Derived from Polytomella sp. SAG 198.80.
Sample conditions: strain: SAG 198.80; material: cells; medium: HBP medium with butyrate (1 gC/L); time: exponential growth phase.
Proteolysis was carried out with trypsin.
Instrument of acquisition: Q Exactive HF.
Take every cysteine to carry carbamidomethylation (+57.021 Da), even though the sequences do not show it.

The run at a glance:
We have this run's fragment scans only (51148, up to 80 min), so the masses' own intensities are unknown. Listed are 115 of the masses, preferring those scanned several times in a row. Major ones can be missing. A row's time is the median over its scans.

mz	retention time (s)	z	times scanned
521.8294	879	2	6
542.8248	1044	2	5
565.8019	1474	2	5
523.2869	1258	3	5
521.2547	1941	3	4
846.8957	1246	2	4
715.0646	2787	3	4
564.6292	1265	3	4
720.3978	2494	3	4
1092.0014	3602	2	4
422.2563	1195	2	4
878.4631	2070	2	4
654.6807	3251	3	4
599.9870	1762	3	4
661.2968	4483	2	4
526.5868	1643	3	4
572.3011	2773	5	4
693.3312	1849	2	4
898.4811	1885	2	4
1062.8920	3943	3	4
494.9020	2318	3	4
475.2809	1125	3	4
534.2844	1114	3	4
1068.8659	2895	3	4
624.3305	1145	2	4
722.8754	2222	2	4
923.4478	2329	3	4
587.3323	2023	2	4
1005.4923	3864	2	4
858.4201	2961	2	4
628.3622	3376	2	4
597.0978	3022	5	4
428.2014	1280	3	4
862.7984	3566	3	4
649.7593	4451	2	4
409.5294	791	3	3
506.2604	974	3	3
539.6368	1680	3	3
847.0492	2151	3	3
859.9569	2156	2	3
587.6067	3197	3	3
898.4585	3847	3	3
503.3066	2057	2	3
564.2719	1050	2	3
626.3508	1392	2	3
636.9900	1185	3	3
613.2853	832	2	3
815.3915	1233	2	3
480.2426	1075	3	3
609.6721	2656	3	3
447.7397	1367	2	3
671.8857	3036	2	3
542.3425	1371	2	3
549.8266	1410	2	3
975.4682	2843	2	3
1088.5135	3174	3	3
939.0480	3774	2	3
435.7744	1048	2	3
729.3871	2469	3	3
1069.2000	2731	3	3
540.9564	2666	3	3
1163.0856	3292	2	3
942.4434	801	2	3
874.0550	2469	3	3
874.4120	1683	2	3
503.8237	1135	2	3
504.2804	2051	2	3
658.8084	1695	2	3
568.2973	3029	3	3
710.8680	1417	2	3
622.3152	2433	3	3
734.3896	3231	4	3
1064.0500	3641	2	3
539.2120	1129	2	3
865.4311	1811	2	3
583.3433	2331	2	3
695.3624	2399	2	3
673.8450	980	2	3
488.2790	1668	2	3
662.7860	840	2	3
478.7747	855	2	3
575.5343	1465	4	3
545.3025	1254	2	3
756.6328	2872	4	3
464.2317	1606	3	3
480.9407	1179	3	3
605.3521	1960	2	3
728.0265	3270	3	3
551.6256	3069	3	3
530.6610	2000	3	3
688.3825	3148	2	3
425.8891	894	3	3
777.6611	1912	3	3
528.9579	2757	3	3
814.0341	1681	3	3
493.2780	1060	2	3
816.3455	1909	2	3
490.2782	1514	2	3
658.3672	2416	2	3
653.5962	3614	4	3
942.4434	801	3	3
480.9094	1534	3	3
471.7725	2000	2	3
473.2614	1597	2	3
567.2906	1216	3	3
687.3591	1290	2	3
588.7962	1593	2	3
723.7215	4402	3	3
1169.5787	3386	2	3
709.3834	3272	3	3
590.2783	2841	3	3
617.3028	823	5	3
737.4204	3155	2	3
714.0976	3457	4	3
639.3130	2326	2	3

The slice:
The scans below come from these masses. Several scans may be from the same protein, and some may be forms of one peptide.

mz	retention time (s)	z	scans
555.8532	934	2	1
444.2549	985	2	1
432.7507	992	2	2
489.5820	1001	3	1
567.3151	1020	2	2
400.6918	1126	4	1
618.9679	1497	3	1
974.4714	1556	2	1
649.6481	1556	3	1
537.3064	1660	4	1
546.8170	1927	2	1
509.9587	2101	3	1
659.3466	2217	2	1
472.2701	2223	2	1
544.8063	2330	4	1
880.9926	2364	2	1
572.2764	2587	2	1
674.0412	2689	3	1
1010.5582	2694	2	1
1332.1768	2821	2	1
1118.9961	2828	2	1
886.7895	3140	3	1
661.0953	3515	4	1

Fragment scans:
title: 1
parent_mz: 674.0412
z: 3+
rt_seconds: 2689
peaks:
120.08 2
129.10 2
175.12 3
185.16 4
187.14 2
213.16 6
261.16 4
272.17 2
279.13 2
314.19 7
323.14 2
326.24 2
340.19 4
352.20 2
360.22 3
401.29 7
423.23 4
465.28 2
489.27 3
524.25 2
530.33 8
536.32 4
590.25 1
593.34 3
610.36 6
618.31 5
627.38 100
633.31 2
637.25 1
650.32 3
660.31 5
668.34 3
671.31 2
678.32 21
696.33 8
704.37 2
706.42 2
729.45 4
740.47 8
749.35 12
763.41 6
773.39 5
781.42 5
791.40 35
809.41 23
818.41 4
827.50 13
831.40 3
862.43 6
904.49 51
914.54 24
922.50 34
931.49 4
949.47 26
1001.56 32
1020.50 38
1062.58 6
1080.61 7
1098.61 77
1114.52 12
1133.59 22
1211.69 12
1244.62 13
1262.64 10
Suggested sequence: ESGLATHLLPSSSLPELIR (0.99)
Source protein: 3-hydroxyisobutyryl-CoA hydrolase (PPAR00522_LOCUS14719, A0A7S0YNW8, Polytomella parva)
Fragment matches:
ion	m/z
y1	175.12
y5^2	314.19
int. LPE	340.19
int. THL	352.20
y3	401.29
int. LATH	423.23
int. THLL	465.28
y4	530.33
y5-NH3	610.36
y5	627.38
a7	668.34
b7-H2O	678.32
b7	696.33
y6	740.47
a8	781.42
b8-H2O	791.40
b8	809.41
y7	827.50
b9-H2O	904.49
y8	914.54
b9	922.50
y9	1001.56
y10-H2O	1080.61
y10	1098.61
y11	1211.69
b13-H2O	1262.64

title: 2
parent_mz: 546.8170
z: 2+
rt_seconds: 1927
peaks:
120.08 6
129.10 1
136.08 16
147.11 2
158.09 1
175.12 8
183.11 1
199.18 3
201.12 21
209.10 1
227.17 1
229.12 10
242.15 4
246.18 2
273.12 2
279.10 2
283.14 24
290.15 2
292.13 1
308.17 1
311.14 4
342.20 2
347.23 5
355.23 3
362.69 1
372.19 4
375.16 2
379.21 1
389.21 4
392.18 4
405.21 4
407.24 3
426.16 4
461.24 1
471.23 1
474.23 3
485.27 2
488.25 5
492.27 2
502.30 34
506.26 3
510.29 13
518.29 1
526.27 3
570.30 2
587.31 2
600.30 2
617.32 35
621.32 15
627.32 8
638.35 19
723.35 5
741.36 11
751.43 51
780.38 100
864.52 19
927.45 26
Suggested sequence: DLIIQYTVK (0.99)
Source protein: Calreticulin (PPAR00522_LOCUS11289, A0A7S0YGD2, Polytomella parva)
Fragment matches:
ion	m/z
y1-H2O	129.10
immonium Y	136.08
y1	147.11
a2	201.12
b2	229.12
y2	246.18
b3	342.20
y3	347.23
int. IIQ	355.23
int. IQY	405.21
int. IQYT	506.26
y4	510.29
int. IIQY	518.29
y5-NH3	621.32
y5	638.35
y6	751.43
y7	864.52
Probable co-eluting peptide: YFYDIVDR [z=2] - y1 175.12, b2 311.14, y3 389.21, y4 502.30, y5 617.32, y6 780.38, y7 927.45

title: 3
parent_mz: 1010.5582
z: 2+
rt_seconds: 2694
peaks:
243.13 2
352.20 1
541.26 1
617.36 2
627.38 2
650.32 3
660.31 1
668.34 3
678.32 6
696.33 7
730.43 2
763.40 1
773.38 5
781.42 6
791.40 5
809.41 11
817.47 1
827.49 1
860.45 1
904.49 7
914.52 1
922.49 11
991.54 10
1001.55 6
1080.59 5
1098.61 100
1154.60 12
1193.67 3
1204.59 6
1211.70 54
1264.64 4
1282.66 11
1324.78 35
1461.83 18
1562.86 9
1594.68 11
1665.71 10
The same neutral mass as scan 1, in a different charge state and at about the same time. Recurring here: scan 1's b8, b9, y5, y7, y8, y9, y10 and y11.
Suggested sequence: ESGLATHLLPSSSLPELIR (0.99)
Source protein: 3-hydroxyisobutyryl-CoA hydrolase (PPAR00522_LOCUS14719, A0A7S0YNW8, Polytomella parva)
Fragment matches:
ion	m/z
int. EL	243.13
int. THL	352.20
b6-H2O	541.26
y5	627.38
a7	668.34
b7-H2O	678.32
b7	696.33
a8	781.42
b8-H2O	791.40
b8	809.41
y15^2	817.47
y7	827.49
b9-H2O	904.49
y8	914.52
b9	922.49
y9	1001.55
y10-H2O	1080.59
y10	1098.61
y11-H2O	1193.67
y11	1211.70
y12	1324.78
y13	1461.83

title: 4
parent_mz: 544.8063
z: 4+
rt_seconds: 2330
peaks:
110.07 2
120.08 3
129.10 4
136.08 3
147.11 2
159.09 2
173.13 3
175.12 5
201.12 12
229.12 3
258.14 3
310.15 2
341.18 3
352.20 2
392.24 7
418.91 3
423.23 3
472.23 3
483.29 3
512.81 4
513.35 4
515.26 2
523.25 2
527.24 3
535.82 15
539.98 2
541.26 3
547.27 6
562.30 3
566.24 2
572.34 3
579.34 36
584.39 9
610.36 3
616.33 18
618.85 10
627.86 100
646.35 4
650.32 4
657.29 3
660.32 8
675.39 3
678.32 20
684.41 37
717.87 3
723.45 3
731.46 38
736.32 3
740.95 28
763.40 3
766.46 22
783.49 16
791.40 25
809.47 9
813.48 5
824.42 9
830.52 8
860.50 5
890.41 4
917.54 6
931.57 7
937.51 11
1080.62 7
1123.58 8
Against scan 1, this peptide measures about 156.09 Da heavier. The peaks in common include scan 1's y1. Moved by the same mass, divided by the ion's charge: scan 1's y5 to 783.49 (y6 here), y5^2 to 392.24 (y6^2 here).
Suggested sequence: ESGLATHLLPSSSLPELIRR (0.90)
Source protein: 3-hydroxyisobutyryl-CoA hydrolase (PPAR00522_LOCUS14719, A0A7S0YNW8, Polytomella parva)
Fragment matches:
ion	m/z
immonium H	110.07
int. SL-CO	173.13
y1	175.12
int. SL	201.12
int. SGL	258.14
int. ATH	310.15
int. THL	352.20
y6^2	392.24
y11^3	418.91
int. LATH	423.23
y9^2	535.82
y14^3	539.98
b6-H2O	541.26
y10^2	579.34
y11-H2O^2	618.85
y11^2	627.86
y12-H2O^2	675.39
b7-H2O	678.32
y12^2	684.41
y13^2	740.95
y6-NH3	766.46
y6	783.49
b8-H2O	791.40
y14^2	809.47

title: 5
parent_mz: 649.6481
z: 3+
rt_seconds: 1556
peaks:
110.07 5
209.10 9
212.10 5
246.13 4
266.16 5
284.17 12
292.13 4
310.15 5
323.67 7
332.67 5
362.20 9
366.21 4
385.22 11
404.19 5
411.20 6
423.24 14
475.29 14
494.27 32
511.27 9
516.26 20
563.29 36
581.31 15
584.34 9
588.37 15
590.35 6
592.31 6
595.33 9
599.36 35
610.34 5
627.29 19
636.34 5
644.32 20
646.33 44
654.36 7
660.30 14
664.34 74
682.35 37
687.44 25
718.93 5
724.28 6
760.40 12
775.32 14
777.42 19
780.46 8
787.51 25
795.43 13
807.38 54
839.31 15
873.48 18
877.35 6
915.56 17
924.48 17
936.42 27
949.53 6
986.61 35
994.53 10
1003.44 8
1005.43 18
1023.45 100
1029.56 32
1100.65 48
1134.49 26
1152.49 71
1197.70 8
Suggested sequence: HATLASTLESEYQMTHK (0.99)
Source protein: 3-hydroxyisobutyryl-CoA hydrolase (PPAR00522_LOCUS14719, A0A7S0YNW8, Polytomella parva)
Fragment matches:
ion	m/z
immonium H	110.07
b2	209.10
y2-H2O	266.16
y2	284.17
int. YQ	292.13
b3	310.15
b7-H2O^2	332.67
y3	385.22
y6^2	404.19
b4	423.24
b5	494.27
y4	516.26
b6-H2O	563.29
b6	581.31
y5-NH3	627.29
y5	644.32
a7	654.36
b7-H2O	664.34
b7	682.35
b8-H2O	777.42
b8	795.43
y6	807.38
b9	924.48
y7	936.42
y8-H2O	1005.43
y8	1023.45
y9-H2O	1134.49
y9	1152.49
Probable co-eluting peptide: VPNAQVVILGTGK [z=2] - y4 362.20, y5 475.29, y6 588.37, y7 687.44

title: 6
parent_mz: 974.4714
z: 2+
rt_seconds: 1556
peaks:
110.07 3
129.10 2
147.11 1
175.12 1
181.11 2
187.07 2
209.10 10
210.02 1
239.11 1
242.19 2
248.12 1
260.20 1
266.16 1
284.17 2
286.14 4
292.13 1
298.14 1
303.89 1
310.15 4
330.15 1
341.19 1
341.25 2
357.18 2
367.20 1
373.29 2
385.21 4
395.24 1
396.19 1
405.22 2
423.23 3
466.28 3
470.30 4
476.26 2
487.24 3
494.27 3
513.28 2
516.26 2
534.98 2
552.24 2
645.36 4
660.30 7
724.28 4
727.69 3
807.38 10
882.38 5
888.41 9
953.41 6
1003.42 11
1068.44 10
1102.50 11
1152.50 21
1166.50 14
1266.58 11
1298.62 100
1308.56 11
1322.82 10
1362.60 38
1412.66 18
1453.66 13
Suggested sequence: HATLASTLESEYQMTHK picked at isotope +1 (0.99)
Source protein: 3-hydroxyisobutyryl-CoA hydrolase (PPAR00522_LOCUS14719, A0A7S0YNW8, Polytomella parva)
Fragment matches:
ion	m/z
immonium H	110.07
y1-H2O	129.10
y1	147.11
a2	181.11
b2	209.10
y2-H2O	266.16
y2	284.17
b3-H2O	292.13
b3	310.15
y3-H2O	367.20
y3	385.21
b4-H2O	405.22
b4	423.23
a5	466.28
b5-H2O	476.26
b5	494.27
y4	516.26
y6	807.38
y9	1152.50
y12	1453.66

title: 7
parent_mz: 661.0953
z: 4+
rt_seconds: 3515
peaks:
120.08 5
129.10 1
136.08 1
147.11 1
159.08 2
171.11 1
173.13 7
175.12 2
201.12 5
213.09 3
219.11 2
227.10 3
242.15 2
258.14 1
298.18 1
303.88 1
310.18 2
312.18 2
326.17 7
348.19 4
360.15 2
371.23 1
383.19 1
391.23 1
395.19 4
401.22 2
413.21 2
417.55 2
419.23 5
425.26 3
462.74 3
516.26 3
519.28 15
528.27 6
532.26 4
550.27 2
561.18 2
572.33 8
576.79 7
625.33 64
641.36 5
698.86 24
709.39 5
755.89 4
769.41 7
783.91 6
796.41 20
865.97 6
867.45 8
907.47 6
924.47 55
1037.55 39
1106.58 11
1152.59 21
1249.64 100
Suggested sequence: TVFAMPEVSIGLFPDIGASHFLHR (0.99)
Source protein: 3-hydroxyisobutyryl-CoA hydrolase (PPAR00522_LOCUS14719, A0A7S0YNW8, Polytomella parva)
Fragment matches:
ion	m/z
immonium F	120.08
int. IG	171.11
a2	173.13
y1	175.12
b2	201.12
int. PD	213.09
int. FA	219.11
int. PE	227.10
int. IGA	242.15
int. SIG	258.14
y2	312.18
int. PEV	326.17
b3	348.19
int. FPD	360.15
b4-H2O	401.22
int. PEVS	413.21
b4	419.23
y3	425.26
y8^2	462.74
y9^2	519.28
b5-H2O	532.26
b5	550.27
y4	572.33
y10^2	576.79
y11^2	625.33
y12^2	698.86
y5	709.39
y14^2	783.91
y6	796.41
y7	867.45
y8-NH3	907.47
y8	924.47
y9	1037.55
y10	1152.59
y11	1249.64

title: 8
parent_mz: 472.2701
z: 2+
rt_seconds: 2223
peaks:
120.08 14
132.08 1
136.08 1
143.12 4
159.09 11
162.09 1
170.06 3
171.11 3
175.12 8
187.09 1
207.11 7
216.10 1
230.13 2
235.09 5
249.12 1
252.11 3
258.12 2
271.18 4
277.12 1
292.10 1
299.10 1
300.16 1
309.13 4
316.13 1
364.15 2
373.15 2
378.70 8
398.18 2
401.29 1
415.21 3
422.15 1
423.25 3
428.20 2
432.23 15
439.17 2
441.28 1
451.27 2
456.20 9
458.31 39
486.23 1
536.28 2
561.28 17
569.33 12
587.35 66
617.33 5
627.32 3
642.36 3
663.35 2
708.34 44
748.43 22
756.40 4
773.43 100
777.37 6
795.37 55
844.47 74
Suggested sequence: VAWEGLLR (0.99)
Source protein: 3-hydroxyisobutyryl-CoA hydrolase (PPAR00522_LOCUS14719, A0A7S0YNW8, Polytomella parva)
Fragment matches:
ion	m/z
a2	143.12
immonium W	159.09
b2	171.11
y1	175.12
int. AW-CO	230.13
int. AW	258.12
y2-NH3	271.18
int. EGL	300.16
int. WE	316.13
int. WEG	373.15
y6-NH3^2	378.70
y3	401.29
y4-NH3	441.28
y4	458.31
b4	486.23
y5	587.35
y6-NH3	756.40
y6	773.43
y7	844.47

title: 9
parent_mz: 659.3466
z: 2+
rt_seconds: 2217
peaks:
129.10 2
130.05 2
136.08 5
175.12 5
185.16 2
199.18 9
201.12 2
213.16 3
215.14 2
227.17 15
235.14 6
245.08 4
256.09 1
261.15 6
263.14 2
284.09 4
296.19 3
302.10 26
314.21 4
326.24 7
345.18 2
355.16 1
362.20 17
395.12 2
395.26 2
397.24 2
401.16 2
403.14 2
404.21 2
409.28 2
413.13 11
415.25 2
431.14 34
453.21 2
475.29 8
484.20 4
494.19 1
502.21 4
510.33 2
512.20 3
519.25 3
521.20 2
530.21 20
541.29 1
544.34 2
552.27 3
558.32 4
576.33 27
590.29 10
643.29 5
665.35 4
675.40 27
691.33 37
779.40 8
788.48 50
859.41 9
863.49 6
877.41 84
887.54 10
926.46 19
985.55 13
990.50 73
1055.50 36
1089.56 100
Suggested sequence: (ac)-SGDEVLVTITNK (0.99)
Source protein: 3-hydroxyisobutyryl-CoA hydrolase (PPAR00522_LOCUS14719, A0A7S0YNW8, Polytomella parva)
Fragment matches:
ion	m/z
y1-H2O	129.10
b1	130.05
y2	261.15
b3-H2O	284.09
int. LVT-H2O	296.19
b3	302.10
int. LVT	314.21
y3-NH3	345.18
y3	362.20
int. GDEV	401.16
a4	403.14
b4-H2O	413.13
int. VTIT	415.25
b4	431.14
y4	475.29
a5	502.21
b5-H2O	512.20
b5	530.21
y5-H2O	558.32
y5	576.33
b6	643.29
y6	675.40
y7	788.48
Probable co-eluting peptide: IIVLWTANTER [z=2] - y1 175.12, b2 227.17, b3 326.24, y4 519.25, y5 590.29, y6 691.33, y7 877.41, y8 990.50, y9 1089.56

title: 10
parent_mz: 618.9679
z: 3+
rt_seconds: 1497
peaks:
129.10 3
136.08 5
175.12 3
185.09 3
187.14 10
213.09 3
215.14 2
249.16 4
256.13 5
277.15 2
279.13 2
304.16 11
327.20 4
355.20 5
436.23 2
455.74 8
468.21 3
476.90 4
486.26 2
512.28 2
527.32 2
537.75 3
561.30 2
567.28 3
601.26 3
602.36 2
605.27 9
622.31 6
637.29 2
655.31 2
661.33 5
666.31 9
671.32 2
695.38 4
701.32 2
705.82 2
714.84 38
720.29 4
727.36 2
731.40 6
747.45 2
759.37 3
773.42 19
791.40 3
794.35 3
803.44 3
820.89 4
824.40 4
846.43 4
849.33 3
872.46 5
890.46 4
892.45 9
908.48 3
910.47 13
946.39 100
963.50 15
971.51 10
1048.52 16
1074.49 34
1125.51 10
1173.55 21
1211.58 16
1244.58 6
Suggested sequence: TIPDPSAVKPEDWDER (0.99)
Source protein: Calreticulin (PPAR00522_LOCUS11289, A0A7S0YGD2, Polytomella parva)
Fragment matches:
ion	m/z
y1	175.12
int. PS	185.09
a2	187.14
int. PD	213.09
b2	215.14
int. PSA	256.13
y2	304.16
int. KPE	355.20
int. PDPSA	468.21
y8^2	537.75
int. PDPSAV	567.28
y4	605.27
y11^2	666.31
y12^2	714.84
y5	720.29
y14^2	820.89
y6	849.33
y7	946.39
y8	1074.49
y9	1173.55
y10	1244.58

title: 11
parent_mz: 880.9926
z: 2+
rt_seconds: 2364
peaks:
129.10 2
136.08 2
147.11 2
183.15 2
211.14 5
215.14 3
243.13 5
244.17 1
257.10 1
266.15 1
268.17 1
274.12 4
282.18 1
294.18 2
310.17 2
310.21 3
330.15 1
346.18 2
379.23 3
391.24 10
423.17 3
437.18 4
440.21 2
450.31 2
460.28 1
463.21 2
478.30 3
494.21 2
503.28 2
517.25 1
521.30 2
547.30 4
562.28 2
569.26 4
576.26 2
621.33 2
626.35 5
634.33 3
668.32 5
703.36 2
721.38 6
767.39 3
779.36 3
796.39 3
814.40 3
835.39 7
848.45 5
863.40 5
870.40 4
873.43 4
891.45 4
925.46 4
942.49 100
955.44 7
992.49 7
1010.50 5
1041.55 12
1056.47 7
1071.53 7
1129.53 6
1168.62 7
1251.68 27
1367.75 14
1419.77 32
Suggested sequence: ELVPAPLVPNVEEVQK (0.90)
Source protein: RNA helicase (PPAR00522_LOCUS460, A0A7S0Y9D1, Polytomella parva)
Fragment matches:
ion	m/z
y1-H2O	129.10
y1	147.11
int. PL-CO	183.15
int. PL	211.14
a2	215.14
b2	243.13
int. PAP	266.15
int. VPA	268.17
int. APL	282.18
int. LVP	310.21
int. PAPL	379.23
int. PNVE	440.21
int. PAPLV	478.30
y4	503.28
y11^2	626.35
int. PNVEEV	668.32
y8-NH3	925.46
y8	942.49
y9	1041.55
y11	1251.68
y13	1419.77

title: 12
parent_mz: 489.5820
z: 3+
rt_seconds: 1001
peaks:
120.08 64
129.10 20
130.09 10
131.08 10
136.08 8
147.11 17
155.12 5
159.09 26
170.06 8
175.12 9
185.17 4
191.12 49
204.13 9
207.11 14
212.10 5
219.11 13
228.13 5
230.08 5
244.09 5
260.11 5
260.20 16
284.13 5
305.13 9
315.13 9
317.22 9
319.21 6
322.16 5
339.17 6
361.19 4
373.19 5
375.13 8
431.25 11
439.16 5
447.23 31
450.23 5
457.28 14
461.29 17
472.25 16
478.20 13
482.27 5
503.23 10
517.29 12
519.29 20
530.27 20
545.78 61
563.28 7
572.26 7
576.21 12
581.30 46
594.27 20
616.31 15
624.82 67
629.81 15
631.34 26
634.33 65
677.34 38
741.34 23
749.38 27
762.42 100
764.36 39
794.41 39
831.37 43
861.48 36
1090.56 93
Suggested sequence: AFSAGGDVKDCVLK (0.99)
Source protein: 3-hydroxyisobutyryl-CoA hydrolase (PPAR00522_LOCUS14719, A0A7S0YNW8, Polytomella parva)
Fragment matches:
ion	m/z
immonium F	120.08
y1-H2O	129.10
y1-NH3	130.09
y1	147.11
a2	191.12
b2	219.11
int. GGD	230.08
int. CV	260.11
y2	260.20
int. CVL	373.19
int. DCV	375.13
y7^2	431.25
int. VKDC	503.23
y4	519.29
y10^2	545.78
y11^2	581.30
y5-H2O	616.31
y12^2	624.82
y5	634.33
y6	762.42
y7	861.48
y10	1090.56

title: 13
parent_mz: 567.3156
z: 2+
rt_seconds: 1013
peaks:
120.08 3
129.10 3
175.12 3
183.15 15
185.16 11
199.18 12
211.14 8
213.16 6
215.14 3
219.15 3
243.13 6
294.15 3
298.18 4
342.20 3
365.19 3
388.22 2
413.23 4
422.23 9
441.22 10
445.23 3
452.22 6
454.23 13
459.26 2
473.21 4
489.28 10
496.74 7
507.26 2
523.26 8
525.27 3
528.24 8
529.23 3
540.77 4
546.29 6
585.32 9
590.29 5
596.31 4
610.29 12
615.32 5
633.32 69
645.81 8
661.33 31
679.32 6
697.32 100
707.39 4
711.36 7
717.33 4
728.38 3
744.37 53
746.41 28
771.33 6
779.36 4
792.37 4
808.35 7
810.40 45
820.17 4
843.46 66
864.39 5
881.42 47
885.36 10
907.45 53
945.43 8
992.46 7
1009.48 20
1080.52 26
Suggested sequence: LIPLSSASAM(ox)K (0.99)
Source protein: Calreticulin (PPAR00522_LOCUS11289, A0A7S0YGD2, Polytomella parva)
Fragment matches:
ion	m/z
y1-H2O	129.10
a2	199.18
y2	294.15
int. PLS	298.18
y3	365.19
y4-CH4SO	388.22
y9-CH4SO^2	422.23
y9-H2O^2	445.23
y4	452.22
y9^2	454.23
y5-CH4SO	459.26
y5	523.26
y6-CH4SO	546.29
y6	610.29
y7-CH4SO	633.32
y7	697.32
y8-CH4SO	746.41
y8	810.40
y9-CH4SO	843.46
y9	907.45

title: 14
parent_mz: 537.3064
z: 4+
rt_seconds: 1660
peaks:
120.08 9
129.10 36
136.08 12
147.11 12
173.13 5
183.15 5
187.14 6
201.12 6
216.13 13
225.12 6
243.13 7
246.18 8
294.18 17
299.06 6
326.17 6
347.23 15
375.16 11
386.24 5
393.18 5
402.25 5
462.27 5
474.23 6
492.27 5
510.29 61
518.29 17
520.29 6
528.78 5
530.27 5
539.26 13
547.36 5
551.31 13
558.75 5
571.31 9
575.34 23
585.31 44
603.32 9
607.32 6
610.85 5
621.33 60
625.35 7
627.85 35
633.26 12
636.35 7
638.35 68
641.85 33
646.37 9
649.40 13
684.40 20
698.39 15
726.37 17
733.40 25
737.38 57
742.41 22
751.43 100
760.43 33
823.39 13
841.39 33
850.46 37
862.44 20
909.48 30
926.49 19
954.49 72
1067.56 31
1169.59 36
Against scan 2, the neutral mass is about 1053.58 Da heavier. Shared peaks include scan 2's y1, y2, y3, y4, y5 and y6.
Suggested sequence: LSKPIDNTGKDLIIQYTVK (0.99)
Source protein: Calreticulin (PPAR00522_LOCUS11289, A0A7S0YGD2, Polytomella parva)
Fragment matches:
ion	m/z
y1-H2O	129.10
immonium Y	136.08
y1	147.11
a2	173.13
b2	201.12
int. SK	216.13
y2	246.18
int. PID	326.17
y3	347.23
int. QYT-H2O	375.16
int. QYT	393.18
y4	510.29
b11^2	585.31
y5-NH3	621.33
y5	638.35
b12^2	641.85
b13^2	698.39
y6	751.43
b9	926.49

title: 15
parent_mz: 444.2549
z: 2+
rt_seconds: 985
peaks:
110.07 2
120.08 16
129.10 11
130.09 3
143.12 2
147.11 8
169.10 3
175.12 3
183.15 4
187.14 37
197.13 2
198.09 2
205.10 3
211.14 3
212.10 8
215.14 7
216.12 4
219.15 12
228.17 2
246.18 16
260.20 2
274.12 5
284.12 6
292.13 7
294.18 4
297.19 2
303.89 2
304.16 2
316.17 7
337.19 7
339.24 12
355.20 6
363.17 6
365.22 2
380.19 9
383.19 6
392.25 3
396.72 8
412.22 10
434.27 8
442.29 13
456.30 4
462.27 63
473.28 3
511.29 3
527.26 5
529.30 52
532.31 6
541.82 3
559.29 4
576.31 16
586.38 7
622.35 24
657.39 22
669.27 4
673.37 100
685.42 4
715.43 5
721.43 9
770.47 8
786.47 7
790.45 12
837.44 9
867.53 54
Suggested sequence: TIPNPAFK (0.99)
Source protein: Calreticulin (PPAR00522_LOCUS11289, A0A7S0YGD2, Polytomella parva)
Fragment matches:
ion	m/z
immonium F	120.08
y1-H2O	129.10
y1-NH3	130.09
y1	147.11
a2	187.14
b2-H2O	197.13
b2	215.14
y2	294.18
int. PAF	316.17
y6^2	337.19
y3	365.22
int. PNPA	380.19
y4	462.27
int. PNPAF	527.26
y5-NH3	559.29
y5	576.31
y6	673.37

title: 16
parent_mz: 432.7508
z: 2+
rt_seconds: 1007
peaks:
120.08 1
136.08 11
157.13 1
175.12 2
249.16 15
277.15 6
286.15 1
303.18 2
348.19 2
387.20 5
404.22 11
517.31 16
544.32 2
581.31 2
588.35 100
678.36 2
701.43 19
Suggested sequence: YLAITGAR (0.99)
Source protein: 3-hydroxyisobutyryl-CoA hydrolase (PPAR00522_LOCUS14719, A0A7S0YNW8, Polytomella parva)
Fragment matches:
ion	m/z
immonium Y	136.08
y1	175.12
a2	249.16
b2	277.15
y3-NH3	286.15
y3	303.18
b3	348.19
y4-NH3	387.20
y4	404.22
y5	517.31
y6	588.35
y7	701.43

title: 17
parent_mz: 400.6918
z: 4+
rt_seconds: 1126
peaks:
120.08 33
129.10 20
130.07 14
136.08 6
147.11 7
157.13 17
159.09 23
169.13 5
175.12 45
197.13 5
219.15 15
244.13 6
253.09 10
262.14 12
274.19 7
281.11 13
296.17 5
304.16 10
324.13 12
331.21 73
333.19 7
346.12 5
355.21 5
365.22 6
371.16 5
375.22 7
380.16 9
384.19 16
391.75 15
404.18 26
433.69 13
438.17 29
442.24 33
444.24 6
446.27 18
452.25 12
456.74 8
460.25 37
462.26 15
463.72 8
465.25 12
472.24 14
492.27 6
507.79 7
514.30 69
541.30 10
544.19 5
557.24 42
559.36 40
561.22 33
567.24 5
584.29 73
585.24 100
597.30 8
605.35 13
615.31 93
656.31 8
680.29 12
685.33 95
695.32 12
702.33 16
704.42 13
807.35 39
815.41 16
Suggested sequence: FVHNHGDFWEGVR (0.90)
Source protein: 3-hydroxyisobutyryl-CoA hydrolase (PPAR00522_LOCUS14719, A0A7S0YNW8, Polytomella parva)
Fragment matches:
ion	m/z
immonium F	120.08
immonium W	159.09
y1	175.12
a2	219.15
y2	274.19
y3	331.21
b7^2	404.18
y4-H2O	442.24
y4	460.25
b7	807.35

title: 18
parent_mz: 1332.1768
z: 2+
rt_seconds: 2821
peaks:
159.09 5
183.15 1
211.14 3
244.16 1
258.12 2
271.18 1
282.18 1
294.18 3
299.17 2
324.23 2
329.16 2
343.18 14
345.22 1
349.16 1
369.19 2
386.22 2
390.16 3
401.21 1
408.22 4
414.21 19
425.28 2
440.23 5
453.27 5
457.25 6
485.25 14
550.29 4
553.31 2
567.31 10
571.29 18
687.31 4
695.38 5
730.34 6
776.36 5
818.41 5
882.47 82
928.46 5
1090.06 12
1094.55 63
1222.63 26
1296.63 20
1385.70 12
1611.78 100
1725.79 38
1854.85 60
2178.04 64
Suggested sequence: GVWAAPLIEN(deam)PEYKPDPTIYNFK (0.70) / GVWAAPLIENPEYKPDPTIYNFK picked at isotope +1 (0.20)
Source protein: Calreticulin (PPAR00522_LOCUS11289, A0A7S0YGD2, Polytomella parva)
Fragment matches (first sequence):
ion	m/z
immonium W	159.09
int. PL-CO	183.15
int. PL	211.14
int. WA	258.12
int. APL	282.18
y2	294.18
int. PLI	324.23
int. WAA	329.16
b3	343.18
int. PEY	390.16
y3	408.22
b4	414.21
int. PLIE	453.27
a5	457.25
b5	485.25
y4	571.29
b7	695.38
int. PEYKPD	730.34
y7	882.47
y18^2	1090.06
y9	1094.55
y10	1222.63
y11	1385.70
y13	1611.78

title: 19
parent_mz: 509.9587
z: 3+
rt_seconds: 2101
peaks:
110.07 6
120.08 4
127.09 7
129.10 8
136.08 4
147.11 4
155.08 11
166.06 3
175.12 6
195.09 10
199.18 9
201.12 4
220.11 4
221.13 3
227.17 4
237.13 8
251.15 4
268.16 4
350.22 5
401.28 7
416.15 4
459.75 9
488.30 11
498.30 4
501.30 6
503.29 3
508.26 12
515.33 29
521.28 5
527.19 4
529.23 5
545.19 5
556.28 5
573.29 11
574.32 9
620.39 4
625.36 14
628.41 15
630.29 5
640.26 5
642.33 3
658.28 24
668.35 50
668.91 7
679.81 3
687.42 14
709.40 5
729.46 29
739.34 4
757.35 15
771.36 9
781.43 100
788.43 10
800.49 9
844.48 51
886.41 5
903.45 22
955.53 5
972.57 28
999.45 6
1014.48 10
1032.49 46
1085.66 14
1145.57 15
Suggested sequence: GHTFLKDTLNLLR (0.99)
Source protein: 3-hydroxyisobutyryl-CoA hydrolase (PPAR00522_LOCUS14719, A0A7S0YNW8, Polytomella parva)
Fragment matches:
ion	m/z
immonium H	110.07
immonium F	120.08
y1	175.12
b2	195.09
y3	401.28
y4-NH3	498.30
y4	515.33
b5	556.28
y5	628.41
y6	729.46
y7	844.48
y8	972.57
y9	1085.66

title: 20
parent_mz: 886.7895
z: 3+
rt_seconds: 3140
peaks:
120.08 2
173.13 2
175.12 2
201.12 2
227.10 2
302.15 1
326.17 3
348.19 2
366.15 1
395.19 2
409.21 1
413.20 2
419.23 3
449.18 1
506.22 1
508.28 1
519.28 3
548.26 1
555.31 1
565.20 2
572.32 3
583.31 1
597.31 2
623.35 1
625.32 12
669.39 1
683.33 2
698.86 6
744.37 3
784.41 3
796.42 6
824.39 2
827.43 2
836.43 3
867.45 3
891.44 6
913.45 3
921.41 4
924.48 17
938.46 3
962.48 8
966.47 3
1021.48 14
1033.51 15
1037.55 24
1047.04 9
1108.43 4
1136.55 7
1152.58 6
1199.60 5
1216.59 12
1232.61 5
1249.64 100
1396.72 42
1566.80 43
Suggested sequence: TVFAM(ox)PEVSIGLFPDIGASHFLHR picked at isotope +1 (0.99)
Source protein: 3-hydroxyisobutyryl-CoA hydrolase (PPAR00522_LOCUS14719, A0A7S0YNW8, Polytomella parva)
Fragment matches:
ion	m/z
immonium F	120.08
a2	173.13
y1	175.12
b2	201.12
int. PE	227.10
int. PEV	326.17
b3	348.19
int. FAM(ox)	366.15
int. PEVS	413.20
b4	419.23
y9^2	519.28
b5-H2O	548.26
y4-NH3	555.31
y4	572.32
int. PEVSIG	583.31
y11^2	625.32
y12^2	698.86
y6	796.42
b8-CH4SO	827.43
y7	867.45
b8	891.44
y8	924.48
y9	1037.55
y10	1152.58
y11-NH3	1232.61
y11	1249.64
y12	1396.72
y14	1566.80

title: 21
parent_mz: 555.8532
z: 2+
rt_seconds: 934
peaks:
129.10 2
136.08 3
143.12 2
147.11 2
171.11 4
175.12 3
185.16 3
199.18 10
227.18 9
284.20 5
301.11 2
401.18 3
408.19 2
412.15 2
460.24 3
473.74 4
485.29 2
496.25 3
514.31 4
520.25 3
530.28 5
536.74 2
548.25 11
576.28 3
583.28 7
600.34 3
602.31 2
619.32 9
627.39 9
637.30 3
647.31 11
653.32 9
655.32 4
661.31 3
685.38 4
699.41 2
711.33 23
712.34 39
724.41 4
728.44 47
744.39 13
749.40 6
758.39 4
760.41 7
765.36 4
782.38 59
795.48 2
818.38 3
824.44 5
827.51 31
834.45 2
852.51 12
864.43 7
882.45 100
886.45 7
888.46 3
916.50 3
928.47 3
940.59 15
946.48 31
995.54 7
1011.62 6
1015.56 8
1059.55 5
Suggested sequence: VALVTLNRPK (0.99)
Source protein: 3-hydroxyisobutyryl-CoA hydrolase (PPAR00522_LOCUS14719, A0A7S0YNW8, Polytomella parva)
Fragment matches:
ion	m/z
y1-H2O	129.10
a2	143.12
y1	147.11
b2	171.11
b3	284.20
int. TLNR	485.29
y4	514.31
y5	627.39
y6	728.44
y7	827.51
y8	940.59
y9	1011.62

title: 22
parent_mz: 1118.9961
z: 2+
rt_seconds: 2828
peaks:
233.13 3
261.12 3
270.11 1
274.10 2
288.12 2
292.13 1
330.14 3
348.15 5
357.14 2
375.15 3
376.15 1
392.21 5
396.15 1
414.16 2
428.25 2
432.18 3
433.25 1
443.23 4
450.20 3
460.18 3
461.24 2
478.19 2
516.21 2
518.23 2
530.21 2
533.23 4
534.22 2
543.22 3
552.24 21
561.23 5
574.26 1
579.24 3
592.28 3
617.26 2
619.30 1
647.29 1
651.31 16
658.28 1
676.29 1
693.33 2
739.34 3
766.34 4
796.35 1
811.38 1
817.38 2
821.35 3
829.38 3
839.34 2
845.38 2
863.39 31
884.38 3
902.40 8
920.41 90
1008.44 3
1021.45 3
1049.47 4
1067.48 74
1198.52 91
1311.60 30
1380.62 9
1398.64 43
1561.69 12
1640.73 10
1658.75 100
Suggested sequence: GFSGETPYSIMFGPDVCGSTK (0.99)
Source protein: Calreticulin (PPAR00522_LOCUS11289, A0A7S0YGD2, Polytomella parva)
Fragment matches:
ion	m/z
int. PY-CO	233.13
int. PY	261.12
int. GPD	270.11
int. SGE	274.10
int. GET	288.12
b3	292.13
int. PYS-H2O	330.14
int. PYS	348.15
int. SGET	375.15
y4	392.21
a5	450.20
b5-H2O	460.18
int. PYSI	461.24
b5	478.19
y5	552.24
b6-H2O	561.23
b6	579.24
int. PYSIM	592.28
y6	651.31
b7-H2O	658.28
b7	676.29
int. PYSIMF	739.34
y7	766.34
b8-H2O	821.35
y8-H2O	845.38
y8	863.39
y9-H2O	902.40
y9	920.41
y19-NH3^2	1008.44
b10-H2O	1021.45
y10-H2O	1049.47
y10	1067.48
y11	1198.52
y12	1311.60
y13-H2O	1380.62
y13	1398.64
y14	1561.69
y15-H2O	1640.73
y15	1658.75

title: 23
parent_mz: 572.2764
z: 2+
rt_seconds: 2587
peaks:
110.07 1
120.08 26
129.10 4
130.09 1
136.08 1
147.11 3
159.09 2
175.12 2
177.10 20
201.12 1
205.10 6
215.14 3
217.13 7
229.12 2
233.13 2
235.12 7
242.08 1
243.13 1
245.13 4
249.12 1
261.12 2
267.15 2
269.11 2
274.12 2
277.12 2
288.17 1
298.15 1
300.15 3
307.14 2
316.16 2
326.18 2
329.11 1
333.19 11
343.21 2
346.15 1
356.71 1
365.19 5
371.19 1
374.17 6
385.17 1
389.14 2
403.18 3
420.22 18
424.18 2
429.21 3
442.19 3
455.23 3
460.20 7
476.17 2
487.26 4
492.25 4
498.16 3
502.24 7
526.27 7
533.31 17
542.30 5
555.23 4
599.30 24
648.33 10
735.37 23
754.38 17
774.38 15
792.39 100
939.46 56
Suggested sequence: GFFGSDLSWK (0.99)
Source protein: 3-hydroxyisobutyryl-CoA hydrolase (PPAR00522_LOCUS14719, A0A7S0YNW8, Polytomella parva)
Fragment matches:
ion	m/z
immonium F	120.08
y1-H2O	129.10
y1-NH3	130.09
y1	147.11
immonium W	159.09
a2	177.10
int. LS	201.12
b2	205.10
int. DL	229.12
int. SW	274.12
y2-NH3	316.16
y2	333.19
int. SDLS	403.18
y3	420.22
y4	533.31
y5	648.33
y6	735.37
y7-H2O	774.38
y7	792.39
y8	939.46

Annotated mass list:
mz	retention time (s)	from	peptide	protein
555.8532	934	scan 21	VALVTLNRPK	3-hydroxyisobutyryl-CoA hydrolase (A0A7S0YNW8)
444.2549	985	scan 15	TIPNPAFK	Calreticulin (A0A7S0YGD2)
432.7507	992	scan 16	YLAITGAR	3-hydroxyisobutyryl-CoA hydrolase (A0A7S0YNW8)
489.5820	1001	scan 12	AFSAGGDVKDCVLK	3-hydroxyisobutyryl-CoA hydrolase (A0A7S0YNW8)
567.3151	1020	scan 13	LIPLSSASAM(ox)K	Calreticulin (A0A7S0YGD2)
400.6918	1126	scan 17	FVHNHGDFWEGVR	3-hydroxyisobutyryl-CoA hydrolase (A0A7S0YNW8)
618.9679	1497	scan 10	TIPDPSAVKPEDWDER	Calreticulin (A0A7S0YGD2)
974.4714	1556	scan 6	HATLASTLESEYQMTHK picked at isotope +1	3-hydroxyisobutyryl-CoA hydrolase (A0A7S0YNW8)
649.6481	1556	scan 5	HATLASTLESEYQMTHK	3-hydroxyisobutyryl-CoA hydrolase (A0A7S0YNW8)
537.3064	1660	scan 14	LSKPIDNTGKDLIIQYTVK	Calreticulin (A0A7S0YGD2)
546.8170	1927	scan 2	DLIIQYTVK	Calreticulin (A0A7S0YGD2)
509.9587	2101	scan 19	GHTFLKDTLNLLR	3-hydroxyisobutyryl-CoA hydrolase (A0A7S0YNW8)
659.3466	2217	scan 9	(ac)-SGDEVLVTITNK	3-hydroxyisobutyryl-CoA hydrolase (A0A7S0YNW8)
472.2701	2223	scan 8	VAWEGLLR	3-hydroxyisobutyryl-CoA hydrolase (A0A7S0YNW8)
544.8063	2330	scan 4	ESGLATHLLPSSSLPELIRR	3-hydroxyisobutyryl-CoA hydrolase (A0A7S0YNW8)
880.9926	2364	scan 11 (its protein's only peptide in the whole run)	ELVPAPLVPNVEEVQK	RNA helicase (A0A7S0Y9D1) (rests on one peptide)
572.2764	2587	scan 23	GFFGSDLSWK	3-hydroxyisobutyryl-CoA hydrolase (A0A7S0YNW8)
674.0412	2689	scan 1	ESGLATHLLPSSSLPELIR	3-hydroxyisobutyryl-CoA hydrolase (A0A7S0YNW8)
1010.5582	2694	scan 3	ESGLATHLLPSSSLPELIR	3-hydroxyisobutyryl-CoA hydrolase (A0A7S0YNW8)
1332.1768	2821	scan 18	GVWAAPLIEN(deam)PEYKPDPTIYNFK (uncertain)	Calreticulin (A0A7S0YGD2)
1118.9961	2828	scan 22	GFSGETPYSIMFGPDVCGSTK	Calreticulin (A0A7S0YGD2)
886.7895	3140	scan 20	TVFAM(ox)PEVSIGLFPDIGASHFLHR picked at isotope +1	3-hydroxyisobutyryl-CoA hydrolase (A0A7S0YNW8)
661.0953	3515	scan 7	TVFAMPEVSIGLFPDIGASHFLHR	3-hydroxyisobutyryl-CoA hydrolase (A0A7S0YNW8)

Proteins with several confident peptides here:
- Scans 1, 3, 4, 5, 6, 7, 8, 9, 12, 16, 17, 19, 20, 21 and 23: 12 peptides of 3-hydroxyisobutyryl-CoA hydrolase (PPAR00522_LOCUS14719, A0A7S0YNW8, Polytomella parva). These scans cover residues 2-23, 62-75, 133-156, 164-171, 179-198, 240-249, 285-297, 306-313 and 316-345 of its 419 residues.
- Scans 2, 10, 13, 14, 15, 18 and 22: 7 peptides of Calreticulin (PPAR00522_LOCUS11289, A0A7S0YGD2, Polytomella parva). These scans cover residues 78-96, 110-141, 206-221 and 279-309 of its 400 residues.